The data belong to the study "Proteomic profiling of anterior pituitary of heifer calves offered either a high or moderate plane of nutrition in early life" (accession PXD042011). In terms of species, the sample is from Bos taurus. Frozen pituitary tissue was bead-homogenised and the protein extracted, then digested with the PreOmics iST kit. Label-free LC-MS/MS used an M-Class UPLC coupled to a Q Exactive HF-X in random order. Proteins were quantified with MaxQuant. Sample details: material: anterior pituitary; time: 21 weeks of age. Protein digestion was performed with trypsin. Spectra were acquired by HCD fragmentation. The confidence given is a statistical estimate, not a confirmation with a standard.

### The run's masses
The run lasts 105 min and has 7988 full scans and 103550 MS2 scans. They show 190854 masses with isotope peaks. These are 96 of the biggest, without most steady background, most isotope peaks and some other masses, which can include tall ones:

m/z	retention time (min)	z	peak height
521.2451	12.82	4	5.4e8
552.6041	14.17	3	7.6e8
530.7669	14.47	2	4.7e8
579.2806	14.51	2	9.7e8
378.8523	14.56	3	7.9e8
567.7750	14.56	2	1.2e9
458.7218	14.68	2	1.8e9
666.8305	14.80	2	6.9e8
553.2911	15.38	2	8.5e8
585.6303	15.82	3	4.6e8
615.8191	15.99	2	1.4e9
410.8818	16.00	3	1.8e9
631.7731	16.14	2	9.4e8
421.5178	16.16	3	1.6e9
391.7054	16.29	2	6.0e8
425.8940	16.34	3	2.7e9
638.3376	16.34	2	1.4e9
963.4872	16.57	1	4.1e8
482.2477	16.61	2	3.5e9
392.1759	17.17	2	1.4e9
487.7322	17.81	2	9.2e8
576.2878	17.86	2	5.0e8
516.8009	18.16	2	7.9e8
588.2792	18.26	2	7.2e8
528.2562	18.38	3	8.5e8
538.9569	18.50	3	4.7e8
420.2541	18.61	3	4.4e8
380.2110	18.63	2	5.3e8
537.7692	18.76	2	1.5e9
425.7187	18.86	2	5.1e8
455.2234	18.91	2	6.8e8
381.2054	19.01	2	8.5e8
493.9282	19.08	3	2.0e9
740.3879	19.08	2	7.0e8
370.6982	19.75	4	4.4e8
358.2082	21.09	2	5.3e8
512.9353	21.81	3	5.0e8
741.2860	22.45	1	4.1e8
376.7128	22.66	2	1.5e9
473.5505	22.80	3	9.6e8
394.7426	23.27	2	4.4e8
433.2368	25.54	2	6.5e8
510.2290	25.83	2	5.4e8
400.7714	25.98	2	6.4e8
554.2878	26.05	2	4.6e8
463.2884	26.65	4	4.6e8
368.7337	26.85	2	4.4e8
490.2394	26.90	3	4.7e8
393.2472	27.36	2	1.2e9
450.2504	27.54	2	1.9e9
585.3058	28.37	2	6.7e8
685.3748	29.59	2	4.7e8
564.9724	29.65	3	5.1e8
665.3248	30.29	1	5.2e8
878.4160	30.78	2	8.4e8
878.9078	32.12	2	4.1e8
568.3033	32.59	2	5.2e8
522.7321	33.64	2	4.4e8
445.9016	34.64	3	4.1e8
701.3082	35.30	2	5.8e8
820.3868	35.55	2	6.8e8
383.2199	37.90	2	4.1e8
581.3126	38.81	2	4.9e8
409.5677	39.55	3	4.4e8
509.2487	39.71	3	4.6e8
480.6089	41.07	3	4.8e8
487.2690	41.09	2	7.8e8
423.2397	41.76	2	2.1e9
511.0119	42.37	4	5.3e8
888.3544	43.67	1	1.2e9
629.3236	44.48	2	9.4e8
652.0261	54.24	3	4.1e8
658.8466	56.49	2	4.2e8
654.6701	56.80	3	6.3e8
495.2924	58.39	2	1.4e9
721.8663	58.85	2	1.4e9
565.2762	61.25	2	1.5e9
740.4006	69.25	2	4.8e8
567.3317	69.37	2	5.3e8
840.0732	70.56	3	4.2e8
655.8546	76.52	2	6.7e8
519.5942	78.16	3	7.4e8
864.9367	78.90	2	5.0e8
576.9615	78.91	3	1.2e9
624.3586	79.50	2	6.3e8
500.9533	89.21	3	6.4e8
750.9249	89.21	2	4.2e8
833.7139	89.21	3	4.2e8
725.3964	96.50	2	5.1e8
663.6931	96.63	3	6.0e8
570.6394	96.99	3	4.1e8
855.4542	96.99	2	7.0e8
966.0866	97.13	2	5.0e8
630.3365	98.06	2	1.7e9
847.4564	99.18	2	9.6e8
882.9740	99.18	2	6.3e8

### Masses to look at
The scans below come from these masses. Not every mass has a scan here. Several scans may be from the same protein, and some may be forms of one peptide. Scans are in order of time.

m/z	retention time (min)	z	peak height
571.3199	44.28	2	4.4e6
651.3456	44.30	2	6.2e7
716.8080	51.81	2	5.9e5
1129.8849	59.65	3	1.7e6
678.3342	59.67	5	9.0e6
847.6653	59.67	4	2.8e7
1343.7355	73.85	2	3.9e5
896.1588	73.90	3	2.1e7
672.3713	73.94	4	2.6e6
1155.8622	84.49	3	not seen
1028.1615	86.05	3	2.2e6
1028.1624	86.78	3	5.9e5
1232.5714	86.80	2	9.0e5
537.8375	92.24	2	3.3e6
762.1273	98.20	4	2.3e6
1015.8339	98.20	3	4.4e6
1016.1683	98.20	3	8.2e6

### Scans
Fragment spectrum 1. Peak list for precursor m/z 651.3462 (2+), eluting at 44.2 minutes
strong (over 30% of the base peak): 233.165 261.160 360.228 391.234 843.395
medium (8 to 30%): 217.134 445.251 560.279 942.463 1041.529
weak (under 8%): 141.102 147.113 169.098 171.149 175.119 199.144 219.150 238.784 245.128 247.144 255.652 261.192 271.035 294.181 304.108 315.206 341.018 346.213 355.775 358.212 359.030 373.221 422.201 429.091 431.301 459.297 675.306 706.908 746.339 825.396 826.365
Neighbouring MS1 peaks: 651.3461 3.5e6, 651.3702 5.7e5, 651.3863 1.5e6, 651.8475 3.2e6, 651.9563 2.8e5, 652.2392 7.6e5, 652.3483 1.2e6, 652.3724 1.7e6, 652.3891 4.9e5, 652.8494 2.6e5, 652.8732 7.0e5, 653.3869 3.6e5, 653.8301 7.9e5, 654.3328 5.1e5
Best hit: LFVVPADDAQAR [high, 99%]
Protein: 5'-3' exonuclease PLD3 (PLD3, Q2KJJ8)
Peak identities: 175.119 = y1 | 445.251 = y4 | 560.279 = y5 | 675.306 = y6 | 746.339 = y7 | 843.395 = y8 | 422.201 = y8++ | 942.463 = y9 | 1041.529 = y10 | 261.160 = b2 | 360.228 = b3 | 459.297 = b4 | 826.365 = y8-NH3 | 233.165 = a2 | 431.301 = a4 | 141.102 = int PA-CO | 169.098 = int PA | 171.149 = int VV-CO | 199.144 = int VV | 219.150 = int FV-CO | 247.144 = int FV | 346.213 = int FVV

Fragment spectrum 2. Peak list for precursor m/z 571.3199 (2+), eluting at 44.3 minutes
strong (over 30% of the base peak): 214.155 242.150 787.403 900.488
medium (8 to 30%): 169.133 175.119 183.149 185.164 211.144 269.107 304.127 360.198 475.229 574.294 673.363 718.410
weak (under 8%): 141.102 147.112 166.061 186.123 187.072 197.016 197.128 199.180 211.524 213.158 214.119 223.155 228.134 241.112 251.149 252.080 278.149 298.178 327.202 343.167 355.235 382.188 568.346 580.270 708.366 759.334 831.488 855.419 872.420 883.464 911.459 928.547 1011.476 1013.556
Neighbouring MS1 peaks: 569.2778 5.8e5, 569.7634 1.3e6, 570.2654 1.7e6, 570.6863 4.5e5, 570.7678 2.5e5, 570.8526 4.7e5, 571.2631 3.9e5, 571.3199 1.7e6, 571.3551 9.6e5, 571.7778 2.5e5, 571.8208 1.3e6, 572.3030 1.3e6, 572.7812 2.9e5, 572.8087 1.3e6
Best hit: [+57.0215]-ALLNVVDNAR [medium, 65%]
Protein: 5'-3' exonuclease PLD3 (PLD3, Q2KJJ8), if the peptide is right
Peak identities: 175.119 = y1 | 360.198 = y3 | 475.229 = y4 | 574.294 = y5 | 673.363 = y6 | 787.403 = y7 | 900.488 = y8 | 242.150 = b2 | 355.235 = b3 | 568.346 = b5 | 343.167 = y3-NH3 | 883.464 = y8-NH3 | 214.155 = a2 | 186.123 = int NV-CO | 214.119 = int NV | 228.134 = int LN | 327.202 = int LNV

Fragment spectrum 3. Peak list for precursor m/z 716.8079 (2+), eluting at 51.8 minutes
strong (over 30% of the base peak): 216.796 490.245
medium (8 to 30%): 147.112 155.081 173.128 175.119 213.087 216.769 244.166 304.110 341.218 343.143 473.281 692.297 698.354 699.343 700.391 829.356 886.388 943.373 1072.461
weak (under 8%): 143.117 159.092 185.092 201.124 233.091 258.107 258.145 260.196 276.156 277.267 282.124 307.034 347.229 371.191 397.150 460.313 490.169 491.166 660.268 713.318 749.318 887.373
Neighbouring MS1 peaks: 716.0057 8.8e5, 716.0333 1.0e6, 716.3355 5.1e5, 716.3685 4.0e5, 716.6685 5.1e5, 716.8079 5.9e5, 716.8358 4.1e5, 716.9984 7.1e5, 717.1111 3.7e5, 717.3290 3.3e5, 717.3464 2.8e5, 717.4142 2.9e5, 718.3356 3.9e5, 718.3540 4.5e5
Best hit: ISC[+57.0215]WGHSDPSMR [high, 99%]
Protein: 5'-3' exonuclease PLD3 (PLD3, Q2KJJ8)
Peak identities: 175.119 = y1 | 490.245 = y4 | 692.297 = y6 | 829.356 = y7 | 886.388 = y8 | 1072.461 = y9 | 660.268 = y11++ | 201.124 = b2 | 943.373 = b8 | 343.143 = b3-H2O | 173.128 = a2 | 185.092 = int PS | 213.087 = int DP | 159.092 = imm(W)

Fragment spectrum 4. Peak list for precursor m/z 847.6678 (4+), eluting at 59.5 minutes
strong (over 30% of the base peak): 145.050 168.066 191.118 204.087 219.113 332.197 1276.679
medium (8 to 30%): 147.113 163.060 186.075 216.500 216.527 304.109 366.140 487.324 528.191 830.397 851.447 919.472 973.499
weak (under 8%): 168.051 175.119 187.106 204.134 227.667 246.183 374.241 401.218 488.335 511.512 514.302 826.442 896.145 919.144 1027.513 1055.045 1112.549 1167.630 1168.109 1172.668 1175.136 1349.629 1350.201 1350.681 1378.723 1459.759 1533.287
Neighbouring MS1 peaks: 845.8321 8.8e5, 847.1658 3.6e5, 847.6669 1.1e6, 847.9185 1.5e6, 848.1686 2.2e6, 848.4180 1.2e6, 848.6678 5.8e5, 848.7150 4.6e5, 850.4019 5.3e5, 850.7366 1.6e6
Best hit: AFLLSLAALRDNHTHSDIQVK with an N-glycan of about 1038 Da, composition not settled [fairly high, 90%]
Protein: 5'-3' exonuclease PLD3 (PLD3, Q2KJJ8)
Peak identities: 147.113 = y1 | 246.183 = y2 | 374.241 = y3 | 487.324 = y4 | 826.442 = y7 | 219.113 = b2 | 332.197 = b3 | 514.302 = b5-H2O | 191.118 = a2 | 168.066 = HexNAc-2H2O | 186.075 = HexNAc-H2O | 204.087 = HexNAc | 366.140 = HexHexNAc | 528.191 = Hex2HexNAc | 851.447 = Y1+++ | 919.144 = Y2+++ | 1175.136 = Y0++ | 1276.679 = Y1++ | 919.472 = Y2+++ isotope

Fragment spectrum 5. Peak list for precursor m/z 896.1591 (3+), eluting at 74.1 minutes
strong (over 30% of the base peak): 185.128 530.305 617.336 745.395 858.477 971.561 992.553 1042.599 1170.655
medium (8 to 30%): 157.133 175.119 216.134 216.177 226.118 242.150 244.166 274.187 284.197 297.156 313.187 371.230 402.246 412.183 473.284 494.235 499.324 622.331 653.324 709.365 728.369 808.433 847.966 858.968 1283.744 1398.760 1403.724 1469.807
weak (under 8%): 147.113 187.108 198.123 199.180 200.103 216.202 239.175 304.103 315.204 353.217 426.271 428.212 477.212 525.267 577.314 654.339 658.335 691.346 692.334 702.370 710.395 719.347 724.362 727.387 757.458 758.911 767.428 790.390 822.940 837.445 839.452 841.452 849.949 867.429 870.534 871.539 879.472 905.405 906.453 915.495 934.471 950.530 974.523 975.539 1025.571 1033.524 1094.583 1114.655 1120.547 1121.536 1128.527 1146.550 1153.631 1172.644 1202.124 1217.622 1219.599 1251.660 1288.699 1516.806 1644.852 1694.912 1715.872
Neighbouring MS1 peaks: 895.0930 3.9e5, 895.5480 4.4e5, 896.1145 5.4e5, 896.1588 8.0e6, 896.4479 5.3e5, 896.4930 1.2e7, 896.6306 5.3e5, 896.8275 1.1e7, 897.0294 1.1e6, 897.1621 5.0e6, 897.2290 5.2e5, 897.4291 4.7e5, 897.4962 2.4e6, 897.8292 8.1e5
Best hit: IAVSKPNGPQPQADLQALLQSGAQVR [high, 99%]
Protein: 5'-3' exonuclease PLD3 (PLD3, Q2KJJ8)
Peak identities: 175.119 = y1 | 274.187 = y2 | 402.246 = y3 | 473.284 = y4 | 530.305 = y5 | 617.336 = y6 | 745.395 = y7 | 858.477 = y8 | 971.561 = y9 | 1042.599 = y10 | 1170.655 = y11 | 1283.744 = y12 | 1398.760 = y13 | 1469.807 = y14 | 1694.912 = y16 | 847.966 = y16++ | 1094.583 = y21++ | 1251.660 = y24++ | 185.128 = b2 | 284.197 = b3 | 371.230 = b4 | 499.324 = b5 | 992.553 = b10 | 1288.699 = b13 | 1403.724 = b14 | 702.370 = b14++ | 1516.806 = b15 | 758.911 = b15++ | 1644.852 = b16 | 822.940 = b16++ | 727.387 = y7-H2O | 728.369 = y7-NH3 | 841.452 = y8-NH3 | 1025.571 = y10-NH3 | 1153.631 = y11-NH3 | 577.314 = y11-NH3++ | 839.452 = y16-NH3++ | 353.217 = b4-H2O | 849.949 = b17-NH3++ | 157.133 = a2 | 187.108 = int VS | 198.123 = int PQ-CO | 200.103 = int QA | 216.134 = int SK | 226.118 = int PQ | 242.150 = int LQ | 297.156 = int PQA | 313.187 = int SKP | 315.204 = int VSK | 412.183 = int PQAD | 426.271 = int LQAL | 428.212 = int QADL | 494.235 = int PNGPQ | 525.267 = int PQADL | 653.324 = int PQADLQ

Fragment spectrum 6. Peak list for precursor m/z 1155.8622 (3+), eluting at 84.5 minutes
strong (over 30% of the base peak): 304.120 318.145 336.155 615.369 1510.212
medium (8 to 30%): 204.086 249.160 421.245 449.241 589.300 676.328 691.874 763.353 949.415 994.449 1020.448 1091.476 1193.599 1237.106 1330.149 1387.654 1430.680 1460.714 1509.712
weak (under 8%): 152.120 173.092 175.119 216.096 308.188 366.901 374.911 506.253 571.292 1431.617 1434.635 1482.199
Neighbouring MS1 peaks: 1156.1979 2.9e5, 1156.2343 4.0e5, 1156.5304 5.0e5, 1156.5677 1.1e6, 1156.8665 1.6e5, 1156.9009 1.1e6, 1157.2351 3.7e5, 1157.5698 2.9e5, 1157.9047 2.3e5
Best hit: SQLEAVFLRDWDSPYSHDLDAAADSVGNAC[+57.0215]R [fairly high, 90%]
Protein: 5'-3' exonuclease PLD3 (PLD3, Q2KJJ8)
Peak identities: 175.119 = y1 | 676.328 = y6 | 763.353 = y7 | 949.415 = y9 | 1020.448 = y10 | 1091.476 = y11 | 1434.635 = y14 | 216.096 = b2 | 1460.714 = b12 | 994.449 = y19-H2O++

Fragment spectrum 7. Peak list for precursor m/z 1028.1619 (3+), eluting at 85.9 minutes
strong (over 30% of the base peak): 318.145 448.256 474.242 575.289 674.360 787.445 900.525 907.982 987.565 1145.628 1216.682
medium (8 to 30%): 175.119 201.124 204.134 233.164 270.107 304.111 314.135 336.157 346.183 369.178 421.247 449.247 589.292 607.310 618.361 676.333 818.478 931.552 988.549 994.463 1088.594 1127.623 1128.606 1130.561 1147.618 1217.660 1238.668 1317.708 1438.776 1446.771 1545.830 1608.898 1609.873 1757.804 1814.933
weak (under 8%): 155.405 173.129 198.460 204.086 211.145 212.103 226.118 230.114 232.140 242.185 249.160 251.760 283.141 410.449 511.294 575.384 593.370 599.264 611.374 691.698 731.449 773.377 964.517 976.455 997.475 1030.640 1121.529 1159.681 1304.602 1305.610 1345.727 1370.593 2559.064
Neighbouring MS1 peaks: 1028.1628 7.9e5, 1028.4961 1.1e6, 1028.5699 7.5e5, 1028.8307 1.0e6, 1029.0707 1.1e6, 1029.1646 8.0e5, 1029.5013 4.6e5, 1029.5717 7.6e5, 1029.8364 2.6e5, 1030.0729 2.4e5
Best hit: ATYIGTSNWSGSYFTETAGTSLLVTQNGR [high, 99%]
Protein: 5'-3' exonuclease PLD3 (PLD3, Q2KJJ8)
Peak identities: 175.119 = y1 | 232.140 = y2 | 346.183 = y3 | 474.242 = y4 | 575.289 = y5 | 674.360 = y6 | 787.445 = y7 | 900.525 = y8 | 987.565 = y9 | 1088.594 = y10 | 1145.628 = y11 | 1216.682 = y12 | 1317.708 = y13 | 1446.771 = y14 | 336.157 = b3 | 449.247 = b4 | 607.310 = b6 | 994.463 = b9 | 1127.623 = y11-H2O | 1128.606 = y11-NH3 | 318.145 = b3-H2O | 589.292 = b6-H2O | 676.333 = b7-H2O | 976.455 = b9-H2O | 1370.593 = b13-H2O | 421.247 = a4 | 173.129 = int SL-CO | 201.124 = int SL | 212.103 = int TQ-H2O | 230.114 = int TQ

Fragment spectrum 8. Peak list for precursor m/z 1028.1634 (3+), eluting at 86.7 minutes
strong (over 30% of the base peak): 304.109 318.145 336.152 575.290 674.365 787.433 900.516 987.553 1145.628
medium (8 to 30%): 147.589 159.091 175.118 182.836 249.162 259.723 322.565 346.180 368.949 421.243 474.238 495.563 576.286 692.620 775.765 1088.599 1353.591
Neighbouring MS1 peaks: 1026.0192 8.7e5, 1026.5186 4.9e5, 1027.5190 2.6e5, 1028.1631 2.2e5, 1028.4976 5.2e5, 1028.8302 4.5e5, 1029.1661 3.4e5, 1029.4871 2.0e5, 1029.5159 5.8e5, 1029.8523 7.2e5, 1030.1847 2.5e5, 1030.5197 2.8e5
Same precursor as scan 7. The peaks in common include scan 7's y4, y5, y6, y7, y8, y9, y10 and y11.
Best hit: ATYIGTSNWSGSYFTETAGTSLLVTQNGR [fairly high, 90%]
Protein: 5'-3' exonuclease PLD3 (PLD3, Q2KJJ8)
Peak identities: 175.118 = y1 | 346.180 = y3 | 474.238 = y4 | 575.290 = y5 | 674.365 = y6 | 787.433 = y7 | 900.516 = y8 | 987.553 = y9 | 1088.599 = y10 | 1145.628 = y11 | 336.152 = b3 | 318.145 = b3-H2O | 159.091 = imm(W)

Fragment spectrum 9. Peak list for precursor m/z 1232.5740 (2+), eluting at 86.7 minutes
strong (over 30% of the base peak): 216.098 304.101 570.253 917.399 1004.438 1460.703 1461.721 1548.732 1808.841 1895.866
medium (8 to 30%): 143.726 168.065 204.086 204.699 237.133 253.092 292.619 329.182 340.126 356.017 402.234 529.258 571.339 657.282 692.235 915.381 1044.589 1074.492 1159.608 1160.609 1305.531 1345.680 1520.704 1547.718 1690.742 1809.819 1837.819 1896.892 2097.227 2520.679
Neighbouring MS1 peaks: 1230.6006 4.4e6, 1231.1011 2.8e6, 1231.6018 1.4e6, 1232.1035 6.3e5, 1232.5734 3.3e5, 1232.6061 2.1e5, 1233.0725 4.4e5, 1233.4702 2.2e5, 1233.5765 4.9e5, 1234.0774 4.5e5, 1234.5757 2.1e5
Best hit: SQLEAVFLRDWDSPYSHDLDA [high, 99%]
Protein: 5'-3' exonuclease PLD3 (PLD3, Q2KJJ8)
Peak identities: 570.253 = y5 | 657.282 = y6 | 917.399 = y8 | 1004.438 = y9 | 1305.531 = y11 | 216.098 = b2 | 329.182 = b3 | 529.258 = b5 | 1044.589 = b9 | 1159.608 = b10 | 1345.680 = b11 | 1460.703 = b12 | 1547.718 = b13 | 340.126 = int SHD

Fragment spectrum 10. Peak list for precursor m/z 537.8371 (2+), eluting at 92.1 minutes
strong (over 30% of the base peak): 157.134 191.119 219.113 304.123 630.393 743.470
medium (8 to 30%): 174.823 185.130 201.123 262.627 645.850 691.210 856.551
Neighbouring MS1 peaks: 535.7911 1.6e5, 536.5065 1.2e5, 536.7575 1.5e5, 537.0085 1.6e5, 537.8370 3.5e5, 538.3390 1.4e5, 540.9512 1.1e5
Best hit: AFLLSLAALR [fairly high, 90%]
Protein: 5'-3' exonuclease PLD3 (PLD3, Q2KJJ8)
Peak identities: 630.393 = y6 | 743.470 = y7 | 856.551 = y8 | 219.113 = b2 | 191.119 = a2 | 157.134 = int LA-CO | 185.130 = int LA | 201.123 = int LS

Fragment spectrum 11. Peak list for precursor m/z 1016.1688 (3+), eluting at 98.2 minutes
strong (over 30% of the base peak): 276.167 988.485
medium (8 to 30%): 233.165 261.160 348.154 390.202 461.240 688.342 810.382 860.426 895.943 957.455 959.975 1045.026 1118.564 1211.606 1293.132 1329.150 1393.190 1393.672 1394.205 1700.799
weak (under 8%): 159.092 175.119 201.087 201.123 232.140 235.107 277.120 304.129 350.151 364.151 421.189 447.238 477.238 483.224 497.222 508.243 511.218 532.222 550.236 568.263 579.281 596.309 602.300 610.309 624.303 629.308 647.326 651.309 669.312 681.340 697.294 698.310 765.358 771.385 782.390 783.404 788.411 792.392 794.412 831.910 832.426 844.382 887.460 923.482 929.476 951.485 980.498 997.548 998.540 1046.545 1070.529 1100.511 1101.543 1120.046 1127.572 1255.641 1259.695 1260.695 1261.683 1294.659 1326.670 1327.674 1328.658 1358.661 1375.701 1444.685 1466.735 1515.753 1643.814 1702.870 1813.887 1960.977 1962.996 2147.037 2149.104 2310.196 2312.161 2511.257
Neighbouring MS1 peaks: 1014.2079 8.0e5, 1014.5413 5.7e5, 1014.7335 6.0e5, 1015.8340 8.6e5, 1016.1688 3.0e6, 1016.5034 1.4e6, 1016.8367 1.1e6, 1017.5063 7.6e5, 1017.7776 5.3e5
Best hit: IFEAYWFLGQAGSSIPSTWPRPYDTR via the M+1 peak [high, 99%]
Protein: 5'-3' exonuclease PLD3 (PLD3, Q2KJJ8)
Peak identities: 175.119 = y1 | 276.167 = y2 | 651.309 = y5 | 688.342 = y11++ | 831.910 = y14++ | 860.426 = y15++ | 895.943 = y16++ | 959.975 = y17++ | 988.485 = y18++ | 1045.026 = y19++ | 1118.564 = y20++ | 1211.606 = y21++ | 1293.132 = y22++ | 1328.658 = y23++ | 261.160 = b2 | 390.202 = b3 | 461.240 = b4 | 624.303 = b5 | 810.382 = b6 | 957.455 = b7 | 1070.529 = b8 | 1358.661 = y11-NH3 | 233.165 = a2 | 596.309 = a5 | 782.390 = a6 | 201.087 = int EA | 201.123 = int SI | 235.107 = int AY | 277.120 = int FE | 348.154 = int FEA | 350.151 = int YW | 364.151 = int EAY | 421.189 = int AYW | 447.238 = int WFL | 497.222 = int YWF | 511.218 = int FEAY | 629.308 = int PRPYD | 159.092 = imm(W) | 1329.150 = y23++ isotope

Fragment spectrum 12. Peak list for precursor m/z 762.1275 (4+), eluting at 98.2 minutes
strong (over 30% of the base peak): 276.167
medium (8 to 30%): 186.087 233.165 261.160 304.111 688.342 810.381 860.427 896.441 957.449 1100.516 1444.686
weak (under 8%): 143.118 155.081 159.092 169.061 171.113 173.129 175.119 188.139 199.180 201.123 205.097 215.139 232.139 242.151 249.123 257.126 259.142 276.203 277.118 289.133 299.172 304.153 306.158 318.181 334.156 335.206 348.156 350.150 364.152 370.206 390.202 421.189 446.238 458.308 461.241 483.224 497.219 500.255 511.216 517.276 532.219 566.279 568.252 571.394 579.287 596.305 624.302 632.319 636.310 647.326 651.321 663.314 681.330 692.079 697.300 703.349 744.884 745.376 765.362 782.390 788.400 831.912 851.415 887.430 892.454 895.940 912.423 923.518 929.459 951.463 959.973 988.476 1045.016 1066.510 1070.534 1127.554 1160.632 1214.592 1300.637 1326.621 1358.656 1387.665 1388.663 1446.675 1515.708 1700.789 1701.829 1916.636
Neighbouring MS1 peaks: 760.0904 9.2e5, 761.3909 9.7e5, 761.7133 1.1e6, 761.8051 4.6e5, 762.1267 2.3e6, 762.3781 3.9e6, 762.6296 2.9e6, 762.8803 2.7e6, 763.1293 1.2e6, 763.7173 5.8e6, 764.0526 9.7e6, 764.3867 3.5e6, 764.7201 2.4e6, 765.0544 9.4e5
Best hit: IFEAYWFLGQAGSSIPSTWPRPYDTR [high, 99%]
Protein: 5'-3' exonuclease PLD3 (PLD3, Q2KJJ8)
Peak identities: 175.119 = y1 | 276.167 = y2 | 596.305 = y9++ | 688.342 = y11++ | 744.884 = y12++ | 788.400 = y13++ | 831.912 = y14++ | 860.427 = y15++ | 895.940 = y16++ | 959.973 = y17++ | 988.476 = y18++ | 1045.016 = y19++ | 261.160 = b2 | 390.202 = b3 | 461.241 = b4 | 624.302 = b5 | 810.381 = b6 | 957.449 = b7 | 1070.534 = b8 | 1127.554 = b9 | 259.142 = y2-NH3 | 887.430 = y7-NH3 | 1358.656 = y11-NH3 | 1701.829 = y15-H2O | 851.415 = y15-H2O++ | 951.463 = y17-NH3++ | 233.165 = a2 | 782.390 = a6 | 929.459 = a7 | 143.118 = int LG-CO | 171.113 = int LG | 173.129 = int SI-CO | 186.087 = int GQ | 201.123 = int SI | 249.123 = int FE-CO | 257.126 = int GQA | 277.118 = int FE | 299.172 = int LGQ | 306.158 = int WF-CO | 318.181 = int FLG | 334.156 = int WF | 348.156 = int FEA | 350.150 = int YW | 364.152 = int EAY | 370.206 = int LGQA | 421.189 = int AYW | 446.238 = int FLGQ | 497.219 = int YWF | 511.216 = int FEAY | 568.252 = int AYWF | 159.092 = imm(W) | 896.441 = y16++ isotope

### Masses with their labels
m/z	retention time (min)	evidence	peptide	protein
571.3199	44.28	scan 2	[+57.0215]-ALLNVVDNAR (uncertain)	PLD3, if the peptide is right
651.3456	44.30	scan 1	LFVVPADDAQAR	PLD3
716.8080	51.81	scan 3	ISC[+57.0215]WGHSDPSMR	PLD3
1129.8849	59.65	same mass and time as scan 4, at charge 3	AFLLSLAALRDNHTHSDIQVK plus an N-glycan near 1038 Da; its composition is open	PLD3
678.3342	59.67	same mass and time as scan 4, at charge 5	AFLLSLAALRDNHTHSDIQVK, glycosylated (about 1038 Da of glycan, composition uncertain)	PLD3
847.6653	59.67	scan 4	AFLLSLAALRDNHTHSDIQVK, glycosylated (about 1038 Da of glycan, composition uncertain)	PLD3
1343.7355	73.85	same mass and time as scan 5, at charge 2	IAVSKPNGPQPQADLQALLQSGAQVR	PLD3
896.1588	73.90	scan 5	IAVSKPNGPQPQADLQALLQSGAQVR	PLD3
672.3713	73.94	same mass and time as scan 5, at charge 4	IAVSKPNGPQPQADLQALLQSGAQVR	PLD3
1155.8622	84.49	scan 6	SQLEAVFLRDWDSPYSHDLDAAADSVGNAC[+57.0215]R	PLD3
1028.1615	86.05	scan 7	ATYIGTSNWSGSYFTETAGTSLLVTQNGR	PLD3
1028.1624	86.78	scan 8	ATYIGTSNWSGSYFTETAGTSLLVTQNGR	PLD3
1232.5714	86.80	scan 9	SQLEAVFLRDWDSPYSHDLDA	PLD3
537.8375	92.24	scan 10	AFLLSLAALR	PLD3
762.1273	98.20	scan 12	IFEAYWFLGQAGSSIPSTWPRPYDTR	PLD3
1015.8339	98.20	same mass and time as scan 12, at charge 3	IFEAYWFLGQAGSSIPSTWPRPYDTR	PLD3
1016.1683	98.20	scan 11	IFEAYWFLGQAGSSIPSTWPRPYDTR via the M+1 peak	PLD3

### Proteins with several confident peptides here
- Scans 1, 3, 4, 5, 6, 7, 8, 9, 10, 11 and 12: 9 peptides of 5'-3' exonuclease PLD3 (PLD3, Q2KJJ8). These scans cover residues 163-188, 247-272, 364-408, 425-453 and 458-488 of its 490 residues. Scan 2 may belong here too.